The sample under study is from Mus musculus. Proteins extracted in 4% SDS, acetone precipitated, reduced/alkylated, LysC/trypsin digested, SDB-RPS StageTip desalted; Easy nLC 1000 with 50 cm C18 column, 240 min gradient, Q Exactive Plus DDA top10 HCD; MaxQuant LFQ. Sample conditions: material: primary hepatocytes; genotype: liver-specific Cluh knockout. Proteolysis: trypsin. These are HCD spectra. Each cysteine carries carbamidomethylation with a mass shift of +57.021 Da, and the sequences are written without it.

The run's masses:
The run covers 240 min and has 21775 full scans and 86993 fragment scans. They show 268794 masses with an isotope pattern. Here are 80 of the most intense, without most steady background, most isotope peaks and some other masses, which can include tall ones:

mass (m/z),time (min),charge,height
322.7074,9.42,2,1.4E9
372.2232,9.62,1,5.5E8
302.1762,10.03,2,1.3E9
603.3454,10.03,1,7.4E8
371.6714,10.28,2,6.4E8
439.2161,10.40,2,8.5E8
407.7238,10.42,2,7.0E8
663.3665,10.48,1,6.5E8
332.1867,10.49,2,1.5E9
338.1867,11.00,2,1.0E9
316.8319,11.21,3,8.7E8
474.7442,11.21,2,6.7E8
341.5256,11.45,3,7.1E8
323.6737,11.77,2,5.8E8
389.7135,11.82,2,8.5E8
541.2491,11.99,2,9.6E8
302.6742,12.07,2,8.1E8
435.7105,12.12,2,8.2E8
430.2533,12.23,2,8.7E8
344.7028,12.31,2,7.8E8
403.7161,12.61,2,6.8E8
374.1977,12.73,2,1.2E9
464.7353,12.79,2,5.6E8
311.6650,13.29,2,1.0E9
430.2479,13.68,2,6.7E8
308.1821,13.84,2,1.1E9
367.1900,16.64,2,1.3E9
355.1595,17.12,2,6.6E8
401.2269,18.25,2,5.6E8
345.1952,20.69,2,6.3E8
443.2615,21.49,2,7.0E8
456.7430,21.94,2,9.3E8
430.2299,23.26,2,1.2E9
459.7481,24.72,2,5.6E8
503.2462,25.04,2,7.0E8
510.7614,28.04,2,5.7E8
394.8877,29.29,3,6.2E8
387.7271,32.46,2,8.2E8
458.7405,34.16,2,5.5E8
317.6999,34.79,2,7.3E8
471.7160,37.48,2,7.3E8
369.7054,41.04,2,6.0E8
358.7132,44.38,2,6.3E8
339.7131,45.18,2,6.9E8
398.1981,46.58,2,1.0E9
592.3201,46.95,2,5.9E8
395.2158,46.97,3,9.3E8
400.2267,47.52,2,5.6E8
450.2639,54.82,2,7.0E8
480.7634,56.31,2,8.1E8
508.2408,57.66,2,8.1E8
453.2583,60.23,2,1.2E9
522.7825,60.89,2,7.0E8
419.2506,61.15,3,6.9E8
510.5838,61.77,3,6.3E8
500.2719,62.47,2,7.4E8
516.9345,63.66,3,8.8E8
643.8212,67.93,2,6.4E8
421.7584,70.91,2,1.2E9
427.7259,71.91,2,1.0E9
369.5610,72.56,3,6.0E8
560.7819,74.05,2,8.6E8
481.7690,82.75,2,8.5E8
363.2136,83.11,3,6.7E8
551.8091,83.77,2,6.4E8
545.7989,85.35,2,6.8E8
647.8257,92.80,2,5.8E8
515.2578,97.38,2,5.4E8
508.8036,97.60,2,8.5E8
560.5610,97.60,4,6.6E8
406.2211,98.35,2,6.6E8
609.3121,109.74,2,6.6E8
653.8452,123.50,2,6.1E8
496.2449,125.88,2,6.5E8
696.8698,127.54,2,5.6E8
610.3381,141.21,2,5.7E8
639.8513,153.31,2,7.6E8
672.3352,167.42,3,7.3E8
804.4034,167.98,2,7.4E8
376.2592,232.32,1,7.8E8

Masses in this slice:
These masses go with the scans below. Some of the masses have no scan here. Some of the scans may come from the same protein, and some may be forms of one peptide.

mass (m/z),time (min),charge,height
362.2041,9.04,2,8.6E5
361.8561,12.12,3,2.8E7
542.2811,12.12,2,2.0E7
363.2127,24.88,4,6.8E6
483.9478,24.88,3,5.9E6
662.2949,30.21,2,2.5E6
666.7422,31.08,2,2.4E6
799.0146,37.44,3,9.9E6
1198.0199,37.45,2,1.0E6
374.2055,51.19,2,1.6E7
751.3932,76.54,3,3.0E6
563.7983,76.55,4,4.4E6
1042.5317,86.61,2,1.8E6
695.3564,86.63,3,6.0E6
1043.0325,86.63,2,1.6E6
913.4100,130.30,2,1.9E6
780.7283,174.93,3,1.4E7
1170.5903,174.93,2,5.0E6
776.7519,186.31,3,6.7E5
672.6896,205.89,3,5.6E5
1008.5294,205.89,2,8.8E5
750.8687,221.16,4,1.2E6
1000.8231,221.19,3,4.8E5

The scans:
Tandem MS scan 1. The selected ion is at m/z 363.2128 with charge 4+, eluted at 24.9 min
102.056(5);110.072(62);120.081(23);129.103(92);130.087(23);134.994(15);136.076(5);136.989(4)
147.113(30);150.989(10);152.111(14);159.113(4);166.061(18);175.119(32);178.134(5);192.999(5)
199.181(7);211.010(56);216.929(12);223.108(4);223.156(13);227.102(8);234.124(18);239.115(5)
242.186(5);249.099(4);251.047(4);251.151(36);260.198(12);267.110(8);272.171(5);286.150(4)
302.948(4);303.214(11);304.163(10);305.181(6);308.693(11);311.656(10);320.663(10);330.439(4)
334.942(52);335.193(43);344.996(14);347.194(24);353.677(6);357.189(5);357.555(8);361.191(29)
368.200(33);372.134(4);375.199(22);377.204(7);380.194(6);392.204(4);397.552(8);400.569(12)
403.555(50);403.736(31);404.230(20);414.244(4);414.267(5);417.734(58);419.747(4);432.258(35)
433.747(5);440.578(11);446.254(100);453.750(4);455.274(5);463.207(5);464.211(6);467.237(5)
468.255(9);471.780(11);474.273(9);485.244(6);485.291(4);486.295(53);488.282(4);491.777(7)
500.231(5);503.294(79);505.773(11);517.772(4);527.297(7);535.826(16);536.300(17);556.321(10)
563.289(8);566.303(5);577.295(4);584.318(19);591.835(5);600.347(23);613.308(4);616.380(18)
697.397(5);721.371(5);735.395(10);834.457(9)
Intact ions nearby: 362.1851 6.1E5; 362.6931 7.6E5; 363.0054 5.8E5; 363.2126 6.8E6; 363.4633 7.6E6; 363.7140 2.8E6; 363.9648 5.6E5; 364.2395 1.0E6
Explained peaks:
147.113  y1 +K
303.214  y2 +R
152.111  y2++
432.258  y3 +E
503.294  y4 +A
616.380  y5 +L
308.693  y5++
535.826  y10++
357.555  y10+++
600.347  y11++ +E
400.569  y11+++
446.254  y12+++ +H
334.942  y12++++
251.151  b2 +LH
380.194  b3 +E
735.395  b7
368.200  b7++
834.457  b8 +V
417.734  b8++
474.273  b9++ +L
129.103  y1-H2O
130.087  y1-NH3
414.244  y3-H2O
591.835  y11-NH3++
223.156  a2
357.189  int. EAR
102.056  E immonium
110.072  H immonium
335.193  y12++++ isotope
Possible sequences:
1. LHEARAGVLAERK	confident

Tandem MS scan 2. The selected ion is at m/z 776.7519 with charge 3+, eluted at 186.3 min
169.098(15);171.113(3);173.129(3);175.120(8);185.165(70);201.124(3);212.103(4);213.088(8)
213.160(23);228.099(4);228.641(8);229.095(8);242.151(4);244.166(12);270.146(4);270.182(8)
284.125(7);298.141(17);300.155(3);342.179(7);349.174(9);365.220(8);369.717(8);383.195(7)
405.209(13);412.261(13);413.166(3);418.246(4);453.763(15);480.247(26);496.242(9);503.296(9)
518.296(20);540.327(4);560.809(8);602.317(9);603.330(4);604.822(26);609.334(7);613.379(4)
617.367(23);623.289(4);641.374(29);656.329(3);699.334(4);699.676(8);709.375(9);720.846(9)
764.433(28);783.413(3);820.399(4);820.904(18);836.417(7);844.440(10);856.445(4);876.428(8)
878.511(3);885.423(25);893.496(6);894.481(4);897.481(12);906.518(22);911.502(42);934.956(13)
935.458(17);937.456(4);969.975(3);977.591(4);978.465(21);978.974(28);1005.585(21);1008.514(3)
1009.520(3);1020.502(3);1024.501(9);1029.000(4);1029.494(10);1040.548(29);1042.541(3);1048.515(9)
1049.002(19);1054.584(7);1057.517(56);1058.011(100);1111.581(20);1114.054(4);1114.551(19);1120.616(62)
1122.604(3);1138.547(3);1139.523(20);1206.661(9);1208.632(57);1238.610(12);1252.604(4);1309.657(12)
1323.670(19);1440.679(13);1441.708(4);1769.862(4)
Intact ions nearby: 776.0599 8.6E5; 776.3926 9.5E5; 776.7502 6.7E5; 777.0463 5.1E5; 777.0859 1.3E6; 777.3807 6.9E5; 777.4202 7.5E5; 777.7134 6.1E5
Explained peaks:
175.120  y1 +R
405.209  y3 +TE
518.296  y4 +L
617.367  y5 +V
764.433  y6 +F
911.502  y7 +F
1040.548  y8 +E
1111.581  y9 +A
1208.632  y10 +P
604.822  y10++
1323.670  y11 +D
844.440  y15++
540.327  b5
641.374  b6 +T
369.717  b7++ +P
418.246  b8++ +P
906.518  b9 +A
453.763  b9++
1005.585  b10 +V
503.296  b10++
1120.616  b11 +D
560.809  b11++
609.334  b12++ +P
709.375  b14++ +AE
856.445  b16++ +FF
893.496  y7-H2O
894.481  y7-NH3
613.379  a6
977.591  a10
284.125  int. DPA
298.141  int. PAE
365.220  int. PPAV
383.195  int. PAVD
413.166  int. DPAE
480.247  int. PPAVD
Possible sequences:
1. VGRVQTPPAVDPAEFFVLTER	confident

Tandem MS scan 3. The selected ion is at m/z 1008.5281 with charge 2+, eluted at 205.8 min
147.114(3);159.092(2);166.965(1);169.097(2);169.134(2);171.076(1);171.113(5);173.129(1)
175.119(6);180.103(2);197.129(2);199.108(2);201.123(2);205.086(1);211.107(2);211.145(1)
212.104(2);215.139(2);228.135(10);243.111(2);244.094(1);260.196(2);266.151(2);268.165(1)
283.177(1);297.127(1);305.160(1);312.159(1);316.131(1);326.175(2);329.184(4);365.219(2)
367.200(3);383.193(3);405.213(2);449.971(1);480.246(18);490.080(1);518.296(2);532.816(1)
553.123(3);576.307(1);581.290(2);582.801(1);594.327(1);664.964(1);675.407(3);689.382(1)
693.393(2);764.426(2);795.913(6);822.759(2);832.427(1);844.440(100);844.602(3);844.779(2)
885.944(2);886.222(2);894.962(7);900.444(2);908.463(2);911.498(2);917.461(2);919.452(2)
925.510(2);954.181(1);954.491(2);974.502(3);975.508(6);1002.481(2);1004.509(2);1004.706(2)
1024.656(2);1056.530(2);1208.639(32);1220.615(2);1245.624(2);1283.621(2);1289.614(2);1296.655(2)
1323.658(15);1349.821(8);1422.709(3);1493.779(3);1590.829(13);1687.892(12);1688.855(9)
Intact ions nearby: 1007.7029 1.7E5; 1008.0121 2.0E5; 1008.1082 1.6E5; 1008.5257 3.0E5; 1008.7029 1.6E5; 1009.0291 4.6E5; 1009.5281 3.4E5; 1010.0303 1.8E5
Relative to scan 2, this peptide measures about 312.19 Da lighter. The peaks in common include scan 2's y1, y3, y4, y6, y7, y10, y11 and y15++. Moved by the same mass: that scan's b5 to 228.135 (b2 here), b6 to 329.184 (b3 here), b9 to 594.327 (b6 here), b10 to 693.393 (b7 here).
Explained peaks:
175.119  y1 +R
405.213  y3 +TE
518.296  y4 +L
764.426  y6 +FV
911.498  y7 +F
1208.639  y10 +PAE
1323.658  y11 +D
1422.709  y12 +V
1493.779  y13 +A
1590.829  y14 +P
795.913  y14++
1687.892  y15 +P
844.440  y15++
894.962  y16++ +T
228.135  b2 +VQ
329.184  b3 +T
594.327  b6 +PPA
693.393  b7 +V
211.107  b2-NH3
312.159  b3-NH3
576.307  b6-H2O
169.097  int. PA
171.113  int. AV
197.129  int. LT-H2O
199.108  int. TP
215.139  int. LT
266.151  int. PPA
268.165  int. PAV
365.219  int. PPAV
367.200  int. TPPA
383.193  int. PAVD
480.246  int. PPAVD
Possible sequences:
1. VQTPPAVDPAEFFVLTER	confident

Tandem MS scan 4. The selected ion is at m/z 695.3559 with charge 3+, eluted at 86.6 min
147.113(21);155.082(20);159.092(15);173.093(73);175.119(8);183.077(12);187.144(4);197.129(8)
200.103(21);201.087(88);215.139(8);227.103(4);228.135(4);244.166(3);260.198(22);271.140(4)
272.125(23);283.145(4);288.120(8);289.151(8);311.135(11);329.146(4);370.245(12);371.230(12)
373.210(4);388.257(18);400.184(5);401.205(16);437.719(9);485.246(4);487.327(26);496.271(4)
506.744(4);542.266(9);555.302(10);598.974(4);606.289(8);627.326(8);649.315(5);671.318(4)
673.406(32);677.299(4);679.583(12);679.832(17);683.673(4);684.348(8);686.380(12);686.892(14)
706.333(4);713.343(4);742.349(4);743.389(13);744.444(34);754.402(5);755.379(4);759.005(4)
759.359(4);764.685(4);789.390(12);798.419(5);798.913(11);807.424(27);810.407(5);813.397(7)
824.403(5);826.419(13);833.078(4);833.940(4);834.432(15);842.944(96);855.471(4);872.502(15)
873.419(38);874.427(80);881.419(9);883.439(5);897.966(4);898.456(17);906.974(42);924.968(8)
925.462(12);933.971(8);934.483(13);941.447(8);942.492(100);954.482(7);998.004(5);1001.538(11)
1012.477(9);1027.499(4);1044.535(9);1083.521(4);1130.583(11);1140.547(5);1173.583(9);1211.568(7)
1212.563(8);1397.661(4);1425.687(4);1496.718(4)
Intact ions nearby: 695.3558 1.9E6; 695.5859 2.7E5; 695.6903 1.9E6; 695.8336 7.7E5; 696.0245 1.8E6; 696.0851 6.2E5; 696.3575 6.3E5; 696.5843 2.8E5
Explained peaks:
147.113  y1 +K
260.198  y2 +L
388.257  y3 +Q
487.327  y4 +V
244.166  y4++
673.406  y5 +W
744.444  y6 +A
872.502  y7 +Q
1001.538  y8 +E
1130.583  y9 +E
807.424  y13++
842.944  y14++ +A
906.974  y15++ +Q
942.492  y16++ +A
201.087  b2 +AE
272.125  b3 +A
400.184  b4 +Q
755.379  b7 +AQR
826.419  b8 +A
954.482  b9 +Q
1083.521  b10 +E
542.266  b10++
1212.563  b11 +E
706.333  b13++ +QA
370.245  y3-H2O
371.230  y3-NH3
855.471  y7-NH3
798.419  y13-H2O++
798.913  y13-NH3++
833.940  y14-H2O++
834.432  y14-NH3++
897.966  y15-H2O++
898.456  y15-NH3++
933.971  y16-NH3++
998.004  y17-H2O++
183.077  b2-H2O
173.093  a2
200.103  int. AQ
228.135  int. VQ
271.140  int. AQA
311.135  int. EAQ-H2O
329.146  int. EAQ
485.246  int. RAQE
159.092  W immonium
Possible sequences:
1. AEAQAQRAQEEQAWVQLK	confident

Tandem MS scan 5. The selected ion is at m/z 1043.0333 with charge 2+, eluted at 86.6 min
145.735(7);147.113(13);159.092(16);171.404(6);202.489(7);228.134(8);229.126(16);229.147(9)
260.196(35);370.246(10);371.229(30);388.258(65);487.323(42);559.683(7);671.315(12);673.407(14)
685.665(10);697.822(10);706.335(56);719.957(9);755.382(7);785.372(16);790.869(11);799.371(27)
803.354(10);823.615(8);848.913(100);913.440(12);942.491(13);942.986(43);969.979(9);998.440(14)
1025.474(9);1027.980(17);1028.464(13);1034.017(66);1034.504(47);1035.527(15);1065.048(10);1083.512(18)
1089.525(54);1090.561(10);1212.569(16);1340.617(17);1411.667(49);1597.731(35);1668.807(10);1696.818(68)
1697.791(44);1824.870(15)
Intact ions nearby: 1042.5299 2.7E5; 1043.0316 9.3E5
Explained peaks:
147.113  y1 +K
260.196  y2 +L
388.258  y3 +Q
487.323  y4 +V
673.407  y5 +W
942.491  y16++
755.382  b7
1083.512  b10 +AQE
1212.569  b11 +E
1340.617  b12 +Q
1411.667  b13 +A
706.335  b13++
1597.731  b14 +W
799.371  b14++
1696.818  b15 +V
848.913  b15++
1824.870  b16 +Q
370.246  y3-H2O
371.229  y3-NH3
697.822  b13-NH3++
790.869  b14-NH3++
1668.807  a15
1034.017  parent-NH3++
228.134  int. VQ
159.092  W immonium
942.986  y16++ isotope
Possible sequences:
1. AEAQAQRAQEEQAWVQLK via the M+1 peak	confident

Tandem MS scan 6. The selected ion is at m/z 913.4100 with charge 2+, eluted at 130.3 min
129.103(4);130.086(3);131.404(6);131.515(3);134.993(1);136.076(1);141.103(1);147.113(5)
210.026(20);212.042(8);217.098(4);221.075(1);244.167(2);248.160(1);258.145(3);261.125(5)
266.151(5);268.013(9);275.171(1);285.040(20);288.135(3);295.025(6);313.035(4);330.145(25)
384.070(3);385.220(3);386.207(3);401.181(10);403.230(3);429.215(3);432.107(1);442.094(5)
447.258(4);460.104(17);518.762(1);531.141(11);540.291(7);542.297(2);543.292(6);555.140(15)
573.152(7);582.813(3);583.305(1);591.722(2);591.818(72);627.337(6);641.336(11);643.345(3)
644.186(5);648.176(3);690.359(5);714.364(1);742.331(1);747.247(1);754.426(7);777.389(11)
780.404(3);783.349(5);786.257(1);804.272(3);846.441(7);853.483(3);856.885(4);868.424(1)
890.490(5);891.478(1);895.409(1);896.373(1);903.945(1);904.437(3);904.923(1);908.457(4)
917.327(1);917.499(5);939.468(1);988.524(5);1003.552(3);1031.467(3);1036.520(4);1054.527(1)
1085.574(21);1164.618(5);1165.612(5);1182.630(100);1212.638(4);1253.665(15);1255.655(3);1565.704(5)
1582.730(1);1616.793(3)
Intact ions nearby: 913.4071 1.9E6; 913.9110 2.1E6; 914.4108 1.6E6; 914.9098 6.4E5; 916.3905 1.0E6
Explained peaks: nothing assigned
Possible sequences: no confident match

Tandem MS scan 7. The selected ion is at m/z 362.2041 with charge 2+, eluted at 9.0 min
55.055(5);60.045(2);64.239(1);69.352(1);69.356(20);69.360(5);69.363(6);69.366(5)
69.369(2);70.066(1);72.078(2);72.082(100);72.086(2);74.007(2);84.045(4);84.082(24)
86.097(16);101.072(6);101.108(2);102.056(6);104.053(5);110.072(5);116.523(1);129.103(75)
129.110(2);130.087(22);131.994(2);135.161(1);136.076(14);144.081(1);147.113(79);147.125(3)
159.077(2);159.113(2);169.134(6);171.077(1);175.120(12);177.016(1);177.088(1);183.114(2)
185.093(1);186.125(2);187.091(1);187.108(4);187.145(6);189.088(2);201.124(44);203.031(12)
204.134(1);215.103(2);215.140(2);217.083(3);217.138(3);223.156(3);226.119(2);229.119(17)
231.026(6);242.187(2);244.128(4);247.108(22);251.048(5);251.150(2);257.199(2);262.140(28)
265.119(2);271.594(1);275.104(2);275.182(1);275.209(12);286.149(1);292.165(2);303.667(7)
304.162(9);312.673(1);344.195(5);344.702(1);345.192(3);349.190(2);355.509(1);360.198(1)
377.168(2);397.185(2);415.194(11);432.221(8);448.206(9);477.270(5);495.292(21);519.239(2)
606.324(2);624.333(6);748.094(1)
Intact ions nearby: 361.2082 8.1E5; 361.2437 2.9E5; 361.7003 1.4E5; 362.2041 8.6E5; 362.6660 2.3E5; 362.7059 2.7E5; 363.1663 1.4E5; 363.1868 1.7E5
Explained peaks: nothing assigned
Possible sequences: not identified

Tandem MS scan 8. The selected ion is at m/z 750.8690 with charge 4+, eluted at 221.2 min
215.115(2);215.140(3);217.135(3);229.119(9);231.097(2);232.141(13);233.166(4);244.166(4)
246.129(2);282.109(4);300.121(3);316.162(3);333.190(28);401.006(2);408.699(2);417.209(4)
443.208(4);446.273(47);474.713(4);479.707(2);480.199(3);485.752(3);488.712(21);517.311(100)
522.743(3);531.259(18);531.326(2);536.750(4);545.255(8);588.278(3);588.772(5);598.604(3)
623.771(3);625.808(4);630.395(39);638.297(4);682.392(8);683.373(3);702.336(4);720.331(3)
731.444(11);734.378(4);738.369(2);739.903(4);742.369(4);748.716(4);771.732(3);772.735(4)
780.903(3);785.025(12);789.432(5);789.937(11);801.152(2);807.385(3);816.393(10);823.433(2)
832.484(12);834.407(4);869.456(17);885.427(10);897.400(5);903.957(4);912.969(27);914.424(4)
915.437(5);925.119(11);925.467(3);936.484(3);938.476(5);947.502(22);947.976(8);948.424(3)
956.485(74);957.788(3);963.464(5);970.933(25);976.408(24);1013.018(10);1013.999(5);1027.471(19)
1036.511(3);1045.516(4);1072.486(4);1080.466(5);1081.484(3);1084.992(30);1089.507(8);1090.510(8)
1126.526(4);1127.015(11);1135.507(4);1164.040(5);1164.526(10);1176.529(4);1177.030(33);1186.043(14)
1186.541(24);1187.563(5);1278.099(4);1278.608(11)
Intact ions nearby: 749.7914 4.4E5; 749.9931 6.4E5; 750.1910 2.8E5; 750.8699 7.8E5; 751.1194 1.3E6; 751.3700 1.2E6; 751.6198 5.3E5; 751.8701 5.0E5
Explained peaks:
232.141  y2 +GR
333.190  y3 +T
446.273  y4 +I
517.311  y5 +A
630.395  y6 +L
731.444  y7 +T
832.484  y8 +T
947.502  y9 +D
682.392  y12++ +RFI
739.903  y13++ +D
789.432  y14++ +V
869.456  y15++ +C
912.969  y16++ +S
956.485  y17++ +S
1013.018  y18++ +L
229.119  b2 +LD
702.336  b6
816.393  b7 +N
408.699  b7++
976.408  b8 +C
488.712  b8++
1089.507  b9 +L
545.255  b9++
1176.529  b10 +S
588.772  b10++
897.400  b15++
598.604  b15+++
970.933  b16++ +F
1027.471  b17++ +I
1084.992  b18++ +D
1135.507  b19++ +T
1186.043  b20++ +T
1278.099  b22++ +LA
215.115  y2-NH3
316.162  y3-NH3
903.957  y16-H2O++
947.976  y17-NH3++
479.707  b8-H2O++
480.199  b8-NH3++
1072.486  b9-NH3
536.750  b9-NH3++
623.771  b11-NH3++
1126.526  b19-H2O++
1127.015  b19-NH3++
1177.030  b20-H2O++
948.424  a8
215.140  int. TL
231.097  int. TE
1090.510  b9 isotope
1186.541  b20++ isotope
1278.608  b22++ isotope
Possible sequences:
1. LDSRTENCLSSCVDRFIDTTLAITGR	confident

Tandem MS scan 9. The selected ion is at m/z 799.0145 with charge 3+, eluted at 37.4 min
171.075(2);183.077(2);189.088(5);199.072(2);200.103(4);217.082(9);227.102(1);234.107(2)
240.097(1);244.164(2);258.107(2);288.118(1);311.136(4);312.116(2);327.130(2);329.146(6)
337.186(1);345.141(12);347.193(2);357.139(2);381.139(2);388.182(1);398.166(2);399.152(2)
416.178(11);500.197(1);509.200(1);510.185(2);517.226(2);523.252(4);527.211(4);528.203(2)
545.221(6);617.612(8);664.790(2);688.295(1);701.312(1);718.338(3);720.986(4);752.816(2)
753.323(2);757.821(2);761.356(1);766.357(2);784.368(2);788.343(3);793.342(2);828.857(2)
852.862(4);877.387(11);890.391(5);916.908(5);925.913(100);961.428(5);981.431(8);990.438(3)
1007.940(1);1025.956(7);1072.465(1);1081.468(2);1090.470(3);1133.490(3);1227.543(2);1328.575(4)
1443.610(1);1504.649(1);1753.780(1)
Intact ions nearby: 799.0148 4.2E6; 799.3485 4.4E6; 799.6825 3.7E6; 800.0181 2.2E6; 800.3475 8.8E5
Explained peaks:
347.193  y3 +AEK
718.338  y6 +QNE
890.391  y8 +GD
961.428  y9 +A
1090.470  y10 +E
1328.575  y12 +TH
664.790  y12++
1443.610  y13 +D
757.821  y14++ +A
793.342  y15++ +A
828.857  y16++ +A
1753.780  y17 +P
877.387  y17++
925.913  y18++ +P
990.438  y19++ +E
1025.956  y20++ +A
217.082  b2 +SE
345.141  b3 +Q
416.178  b4 +A
545.221  b5 +E
753.323  b15++
701.312  y6-NH3
1072.465  y10-H2O
916.908  y18-H2O++
981.431  y19-H2O++
1081.468  y21-NH3++
199.072  b2-H2O
327.130  b3-H2O
398.166  b4-H2O
399.152  b4-NH3
527.211  b5-H2O
189.088  a2
388.182  a4
517.226  a5
200.103  int. QA
227.102  int. EP
240.097  int. EQ-H2O
258.107  int. EQ
288.118  int. ADT
311.136  int. EQA-H2O
329.146  int. EQA
337.186  int. PPAA
523.252  int. PPAAAD
Possible sequences:
1. SEQAEPPAAADTHEAGDQNEAEK	confident

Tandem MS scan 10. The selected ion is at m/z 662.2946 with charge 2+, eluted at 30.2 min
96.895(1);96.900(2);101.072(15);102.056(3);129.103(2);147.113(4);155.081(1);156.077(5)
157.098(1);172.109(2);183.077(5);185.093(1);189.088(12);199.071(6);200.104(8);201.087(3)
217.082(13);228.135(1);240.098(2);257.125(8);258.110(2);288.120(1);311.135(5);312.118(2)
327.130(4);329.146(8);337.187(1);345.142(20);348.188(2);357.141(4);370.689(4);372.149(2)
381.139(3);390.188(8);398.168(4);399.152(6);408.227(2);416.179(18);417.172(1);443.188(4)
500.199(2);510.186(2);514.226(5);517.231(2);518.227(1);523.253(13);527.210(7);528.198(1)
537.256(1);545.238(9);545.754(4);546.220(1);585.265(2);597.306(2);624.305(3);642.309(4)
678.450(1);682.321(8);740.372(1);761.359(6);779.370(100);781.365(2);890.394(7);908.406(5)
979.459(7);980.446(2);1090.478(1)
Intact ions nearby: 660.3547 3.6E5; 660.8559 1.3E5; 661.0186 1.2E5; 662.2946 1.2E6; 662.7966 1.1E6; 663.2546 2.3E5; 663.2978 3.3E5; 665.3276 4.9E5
Compared with scan 9, the neutral mass is about 1071.45 Da lighter. Shared peaks include scan 9's b2, b3 and b4. Moved by the same mass, divided by the ion's charge: that scan's y12 to 257.125 (y2 here), y17 to 682.321 (y7 here), y18++ to 390.188 (y8++ here).
Explained peaks:
156.077  y1 +H
257.125  y2 +T
372.149  y3 +D
443.188  y4 +A
514.226  y5 +A
585.265  y6 +A
682.321  y7 +P
779.370  y8 +P
390.188  y8++
908.406  y9 +E
979.459  y10 +A
217.082  b2 +SE
345.142  b3 +Q
416.179  b4 +A
761.359  y8-H2O
890.394  y9-H2O
1090.478  y11-NH3
199.071  b2-H2O
327.130  b3-H2O
398.168  b4-H2O
399.152  b4-NH3
527.210  b5-H2O
528.198  b5-NH3
189.088  a2
172.109  int. QA-CO
183.077  int. AE-H2O
200.104  int. QA
201.087  int. AE
240.098  int. EQ-H2O
258.110  int. EQ
288.120  int. ADT
311.135  int. EQA-H2O
329.146  int. EQA
337.187  int. PPAA
408.227  int. PPAAA
523.253  int. PPAAAD
101.072  Q immonium
102.056  E immonium
Possible sequences:
1. SEQAEPPAAADTH	confident

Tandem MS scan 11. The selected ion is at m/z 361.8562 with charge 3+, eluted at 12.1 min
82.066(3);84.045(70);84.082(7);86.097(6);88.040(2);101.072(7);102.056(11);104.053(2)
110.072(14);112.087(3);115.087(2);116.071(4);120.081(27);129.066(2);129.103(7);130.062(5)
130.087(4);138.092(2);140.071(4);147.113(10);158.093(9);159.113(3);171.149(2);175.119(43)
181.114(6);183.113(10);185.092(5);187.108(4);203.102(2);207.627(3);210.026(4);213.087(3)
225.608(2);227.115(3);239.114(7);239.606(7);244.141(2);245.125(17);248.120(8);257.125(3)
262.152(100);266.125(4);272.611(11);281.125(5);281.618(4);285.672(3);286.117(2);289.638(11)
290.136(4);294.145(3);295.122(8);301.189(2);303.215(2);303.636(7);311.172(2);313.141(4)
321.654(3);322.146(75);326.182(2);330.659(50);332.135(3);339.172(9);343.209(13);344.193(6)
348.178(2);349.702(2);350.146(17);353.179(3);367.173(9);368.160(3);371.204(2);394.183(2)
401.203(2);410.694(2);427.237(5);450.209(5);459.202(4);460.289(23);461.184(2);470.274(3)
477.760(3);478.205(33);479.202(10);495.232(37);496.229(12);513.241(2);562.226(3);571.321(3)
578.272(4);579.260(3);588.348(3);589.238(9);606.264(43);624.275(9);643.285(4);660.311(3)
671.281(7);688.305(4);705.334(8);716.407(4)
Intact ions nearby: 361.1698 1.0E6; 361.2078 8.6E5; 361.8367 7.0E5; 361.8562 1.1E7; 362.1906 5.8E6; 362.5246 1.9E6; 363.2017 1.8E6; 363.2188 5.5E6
Explained peaks:
175.119  y1 +R
262.152  y2 +S
181.114  y3++ +V
460.289  y4 +V
588.348  y5 +Q
716.407  y6 +Q
427.237  y7++ +H
477.760  y8++ +T
368.160  b3 +ETH
624.275  b5 +QQ
158.093  y1-NH3
244.141  y2-H2O
245.125  y2-NH3
343.209  y3-H2O
344.193  y3-NH3
571.321  y5-NH3
285.672  y5-H2O++
349.702  y6-H2O++
213.087  b2-H2O
350.146  b3-H2O
478.205  b4-H2O
239.606  b4-H2O++
606.264  b5-H2O
303.636  b5-H2O++
705.334  b6-H2O
102.056  a1
203.102  a2
159.113  int. VS-CO
187.108  int. VS
239.114  int. TH
257.125  int. QQ
266.125  int. HQ
367.173  int. THQ
394.183  int. HQQ
495.232  int. THQQ
84.045  E-H2O immonium
101.072  Q immonium
110.072  H immonium
112.087  R-NH3 immonium
Possible sequences:
1. ETHQQVVSR	confident

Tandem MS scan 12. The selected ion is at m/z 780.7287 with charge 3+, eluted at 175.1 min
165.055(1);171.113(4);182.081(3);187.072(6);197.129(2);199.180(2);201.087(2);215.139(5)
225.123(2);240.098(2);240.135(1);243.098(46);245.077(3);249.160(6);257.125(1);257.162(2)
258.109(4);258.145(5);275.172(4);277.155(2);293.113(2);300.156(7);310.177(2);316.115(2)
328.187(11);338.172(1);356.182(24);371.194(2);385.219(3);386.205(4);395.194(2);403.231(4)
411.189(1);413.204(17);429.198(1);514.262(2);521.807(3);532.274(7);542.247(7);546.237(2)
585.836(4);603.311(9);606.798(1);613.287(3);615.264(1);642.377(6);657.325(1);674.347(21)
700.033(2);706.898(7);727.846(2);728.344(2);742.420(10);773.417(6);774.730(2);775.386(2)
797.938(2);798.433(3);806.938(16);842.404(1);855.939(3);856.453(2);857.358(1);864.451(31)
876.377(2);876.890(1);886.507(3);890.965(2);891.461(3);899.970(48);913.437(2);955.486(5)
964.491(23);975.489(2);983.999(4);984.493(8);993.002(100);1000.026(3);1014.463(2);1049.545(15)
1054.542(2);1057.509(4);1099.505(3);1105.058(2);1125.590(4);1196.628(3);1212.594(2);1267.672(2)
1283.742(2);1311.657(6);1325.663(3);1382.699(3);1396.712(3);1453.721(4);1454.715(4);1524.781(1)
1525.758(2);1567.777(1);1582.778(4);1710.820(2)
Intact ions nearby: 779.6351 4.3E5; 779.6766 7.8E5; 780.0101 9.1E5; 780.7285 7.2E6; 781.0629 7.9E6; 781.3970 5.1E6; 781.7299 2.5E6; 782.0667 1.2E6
Explained peaks:
275.172  y2 +QK
403.231  y3 +Q
532.274  y4 +E
603.311  y5 +A
674.347  y6 +A
773.417  y7 +V
886.507  y8 +L
521.807  y9++ +R
585.836  y10++ +Q
1283.742  y11 +L
642.377  y11++
706.898  y12++ +E
742.420  y13++ +A
806.938  y14++ +E
864.451  y15++ +D
899.970  y16++ +A
964.491  y17++ +E
993.002  y18++ +G
1049.545  y19++ +L
700.033  y19+++
243.098  b2 +(ac)-AE
356.182  b3 +L
413.204  b4 +G
542.247  b5 +E
613.287  b6 +A
857.358  b8 +DE
727.846  b13++
1567.777  b14 +L
257.162  y2-H2O
258.145  y2-NH3
385.219  y3-H2O
386.205  y3-NH3
514.262  y4-H2O
657.325  y6-NH3
797.938  y14-H2O++
855.939  y15-NH3++
890.965  y16-H2O++
891.461  y16-NH3++
955.486  y17-H2O++
983.999  y18-H2O++
984.493  y18-NH3++
1105.058  y20-H2O++
338.172  b3-H2O
395.194  b4-H2O
775.386  b14-H2O++
328.187  a3
774.730  parent-H2O+++
171.113  int. LG
187.072  int. GE
201.087  int. EA
240.098  int. EQ-H2O
245.077  int. DE
257.125  int. QQ
258.109  int. EQ
300.156  int. ELG
316.115  int. EAD
371.194  int. ELQ
429.198  int. ELGE
728.344  b13++ isotope
798.433  y14-H2O++ isotope
Possible sequences:
1. (ac)-AELGEADEAELQRLVAAEQQK	confident

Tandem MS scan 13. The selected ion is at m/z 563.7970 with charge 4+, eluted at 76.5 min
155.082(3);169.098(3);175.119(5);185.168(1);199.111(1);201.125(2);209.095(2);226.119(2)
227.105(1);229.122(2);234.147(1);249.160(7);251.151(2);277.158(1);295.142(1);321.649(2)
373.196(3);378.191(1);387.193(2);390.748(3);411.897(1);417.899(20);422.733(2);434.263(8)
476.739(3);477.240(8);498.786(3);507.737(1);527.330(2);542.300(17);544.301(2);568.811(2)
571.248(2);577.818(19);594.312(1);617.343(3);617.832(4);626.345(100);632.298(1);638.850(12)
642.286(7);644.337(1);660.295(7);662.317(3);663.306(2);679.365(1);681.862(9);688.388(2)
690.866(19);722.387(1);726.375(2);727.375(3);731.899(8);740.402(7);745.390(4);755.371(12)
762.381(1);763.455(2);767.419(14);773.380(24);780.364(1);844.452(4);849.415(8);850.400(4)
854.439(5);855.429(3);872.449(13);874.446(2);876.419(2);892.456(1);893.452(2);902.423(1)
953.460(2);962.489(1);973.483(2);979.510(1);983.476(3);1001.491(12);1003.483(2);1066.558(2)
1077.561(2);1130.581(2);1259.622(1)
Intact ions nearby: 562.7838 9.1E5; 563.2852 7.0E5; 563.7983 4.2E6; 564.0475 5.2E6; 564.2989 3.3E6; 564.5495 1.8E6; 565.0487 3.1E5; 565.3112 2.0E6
Explained peaks:
175.119  y1 +R
527.330  y5
390.748  y7++ +PR
434.263  y8++ +S
498.786  y9++ +E
542.300  y10++ +S
577.818  y11++ +A
626.345  y12++ +P
417.899  y12+++
690.866  y13++ +E
740.402  y14++ +V
679.365  y19+++
660.295  b6
773.380  b7 +L
387.193  b7++
872.449  b8 +V
1001.491  b9 +E
763.455  y7-NH3
1066.558  y10-NH3
568.811  y11-H2O++
617.343  y12-H2O++
617.832  y12-NH3++
681.862  y13-H2O++
571.248  b5-H2O
642.286  b6-H2O
321.649  b6-H2O++
755.371  b7-H2O
378.191  b7-H2O++
854.439  b8-H2O
855.429  b8-NH3
983.476  b9-H2O
632.298  a6
745.390  a7
844.452  a8
169.098  int. PA
227.105  int. EP
Possible sequences:
1. ESSREALVEPASESPRPALAR	confident

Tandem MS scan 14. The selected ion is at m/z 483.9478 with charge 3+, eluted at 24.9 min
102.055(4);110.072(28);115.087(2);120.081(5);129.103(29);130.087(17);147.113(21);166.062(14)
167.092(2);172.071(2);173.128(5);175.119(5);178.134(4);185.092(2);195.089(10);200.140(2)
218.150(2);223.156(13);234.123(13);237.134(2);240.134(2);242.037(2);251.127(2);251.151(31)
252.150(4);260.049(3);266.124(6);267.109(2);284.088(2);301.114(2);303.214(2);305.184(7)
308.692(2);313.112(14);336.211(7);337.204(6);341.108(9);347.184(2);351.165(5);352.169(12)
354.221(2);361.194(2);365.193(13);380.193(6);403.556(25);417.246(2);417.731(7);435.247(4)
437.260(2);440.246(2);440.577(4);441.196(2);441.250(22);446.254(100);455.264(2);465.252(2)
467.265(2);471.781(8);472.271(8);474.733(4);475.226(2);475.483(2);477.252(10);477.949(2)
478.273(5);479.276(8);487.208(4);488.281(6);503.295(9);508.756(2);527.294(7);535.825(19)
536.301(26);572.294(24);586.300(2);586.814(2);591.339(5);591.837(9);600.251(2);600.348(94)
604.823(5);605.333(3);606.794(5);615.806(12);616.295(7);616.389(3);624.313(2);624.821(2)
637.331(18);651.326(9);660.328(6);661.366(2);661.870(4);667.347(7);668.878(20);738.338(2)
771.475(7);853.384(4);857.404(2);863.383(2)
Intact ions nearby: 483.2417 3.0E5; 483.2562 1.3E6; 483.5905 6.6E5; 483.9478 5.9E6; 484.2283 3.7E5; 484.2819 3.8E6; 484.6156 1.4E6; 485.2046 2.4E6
The same neutral mass as scan 1, in a different charge state and at about the same time. The peaks in common include scan 1's b8++, y1, y2, y4, y5++, y10++, y11++ and y12+++.
Explained peaks:
147.113  y1 +K
303.214  y2 +R
503.295  y4 +AE
252.150  y4++
308.692  y5++ +L
535.825  y10++
600.348  y11++ +E
668.878  y12++ +H
446.254  y12+++
251.151  b2 +LH
380.193  b3 +E
417.731  b8++
129.103  y1-H2O
130.087  y1-NH3
591.339  y11-H2O++
591.837  y11-NH3++
223.156  a2
477.949  parent-H2O+++
478.273  parent-NH3+++
102.055  E immonium
110.072  H immonium
Possible sequences:
1. LHEARAGVLAERK	confident

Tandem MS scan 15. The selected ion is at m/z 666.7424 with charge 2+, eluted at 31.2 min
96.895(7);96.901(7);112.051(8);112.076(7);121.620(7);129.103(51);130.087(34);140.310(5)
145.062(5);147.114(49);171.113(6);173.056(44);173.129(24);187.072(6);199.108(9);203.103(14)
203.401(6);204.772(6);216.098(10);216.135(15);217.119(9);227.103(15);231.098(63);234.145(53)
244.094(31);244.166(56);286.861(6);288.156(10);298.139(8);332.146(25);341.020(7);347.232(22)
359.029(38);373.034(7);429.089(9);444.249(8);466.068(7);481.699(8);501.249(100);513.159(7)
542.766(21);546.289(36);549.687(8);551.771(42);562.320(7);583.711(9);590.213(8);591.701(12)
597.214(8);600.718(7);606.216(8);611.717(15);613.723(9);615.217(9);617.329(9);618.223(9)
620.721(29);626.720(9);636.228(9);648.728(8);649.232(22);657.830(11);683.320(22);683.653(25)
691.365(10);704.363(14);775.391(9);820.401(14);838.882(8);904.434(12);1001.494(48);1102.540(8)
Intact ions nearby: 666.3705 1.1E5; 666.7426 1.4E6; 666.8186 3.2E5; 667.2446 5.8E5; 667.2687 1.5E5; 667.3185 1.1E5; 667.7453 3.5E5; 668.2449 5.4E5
Explained peaks: nothing assigned
Possible sequences: none found

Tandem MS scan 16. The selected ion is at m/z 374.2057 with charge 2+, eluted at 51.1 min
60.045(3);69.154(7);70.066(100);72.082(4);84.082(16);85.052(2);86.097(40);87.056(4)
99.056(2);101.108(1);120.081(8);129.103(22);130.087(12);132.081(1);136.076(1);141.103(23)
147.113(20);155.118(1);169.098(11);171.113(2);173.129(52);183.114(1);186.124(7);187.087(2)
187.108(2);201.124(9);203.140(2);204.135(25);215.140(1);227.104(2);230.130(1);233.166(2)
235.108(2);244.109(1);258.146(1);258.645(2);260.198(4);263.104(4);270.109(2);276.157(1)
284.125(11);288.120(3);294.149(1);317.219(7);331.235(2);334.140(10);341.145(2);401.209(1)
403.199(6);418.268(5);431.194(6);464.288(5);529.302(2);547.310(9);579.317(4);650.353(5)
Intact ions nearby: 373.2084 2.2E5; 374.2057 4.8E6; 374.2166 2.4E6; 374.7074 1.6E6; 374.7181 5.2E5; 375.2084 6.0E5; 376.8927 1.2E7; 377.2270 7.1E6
Explained peaks:
147.113  y1 +K
204.135  y2 +G
317.219  y3 +I
464.288  y4 +F
579.317  y5 +D
650.353  y6 +A
169.098  b2 +PA
284.125  b3 +D
431.194  b4 +F
129.103  y1-H2O
130.087  y1-NH3
186.124  y2-H2O
187.108  y2-NH3
141.103  a2
403.199  a4
171.113  int. IG
235.108  int. DF-CO
263.104  int. DF
334.140  int. ADF
70.066  P immonium
84.082  K-NH3 immonium
86.097  L/I immonium
101.108  K immonium
120.081  F immonium
Possible sequences:
1. PADFIGK	fairly confident

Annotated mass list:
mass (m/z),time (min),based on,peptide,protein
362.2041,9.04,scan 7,no label,-
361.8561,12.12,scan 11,ETHQQVVSR,Nherf1
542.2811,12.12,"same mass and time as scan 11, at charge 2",ETHQQVVSR,Nherf1
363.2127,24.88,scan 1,LHEARAGVLAERK,Mrps26
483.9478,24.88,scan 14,LHEARAGVLAERK,Mrps26
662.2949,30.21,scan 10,SEQAEPPAAADTH,Nherf1
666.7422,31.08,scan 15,no label,-
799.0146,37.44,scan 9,SEQAEPPAAADTHEAGDQNEAEK,Nherf1
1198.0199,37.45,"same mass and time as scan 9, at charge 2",SEQAEPPAAADTHEAGDQNEAEK,Nherf1
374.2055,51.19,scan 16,PADFIGK,-
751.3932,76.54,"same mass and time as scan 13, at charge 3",ESSREALVEPASESPRPALAR,Nherf1
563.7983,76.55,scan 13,ESSREALVEPASESPRPALAR,Nherf1
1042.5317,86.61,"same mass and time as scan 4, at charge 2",AEAQAQRAQEEQAWVQLK,Mrps26
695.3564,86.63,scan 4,AEAQAQRAQEEQAWVQLK,Mrps26
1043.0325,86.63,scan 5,AEAQAQRAQEEQAWVQLK via the M+1 peak,Mrps26
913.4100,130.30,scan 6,no label,-
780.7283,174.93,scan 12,(ac)-AELGEADEAELQRLVAAEQQK,Timm8b
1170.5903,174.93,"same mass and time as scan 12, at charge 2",(ac)-AELGEADEAELQRLVAAEQQK,Timm8b
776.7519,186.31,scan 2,VGRVQTPPAVDPAEFFVLTER,Mrps26
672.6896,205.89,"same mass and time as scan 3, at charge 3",VQTPPAVDPAEFFVLTER,Mrps26
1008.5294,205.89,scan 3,VQTPPAVDPAEFFVLTER,Mrps26
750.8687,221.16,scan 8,LDSRTENCLSSCVDRFIDTTLAITGR,Timm8b
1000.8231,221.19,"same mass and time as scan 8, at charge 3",LDSRTENCLSSCVDRFIDTTLAITGR,Timm8b

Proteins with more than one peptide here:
- Scans 1, 2, 3, 4, 5 and 14: 4 peptides of Small ribosomal subunit protein mS26 (Mrps26, Q80ZS3). These scans cover residues 39-59, 82-94 and 136-153 of its 200 residues.
- Scans 8 and 12: 2 peptides of Mitochondrial import inner membrane translocase subunit Tim8 B (Timm8b, P62077). These scans cover residues 2-22 and 48-73 of its 83 residues.
- Scans 9, 10, 11 and 13: 4 peptides of Na(+)/H(+) exchange regulatory cofactor NHE-RF1 (Nherf1, P70441). These scans cover residues 70-78, 117-139 and 262-282 of its 355 residues.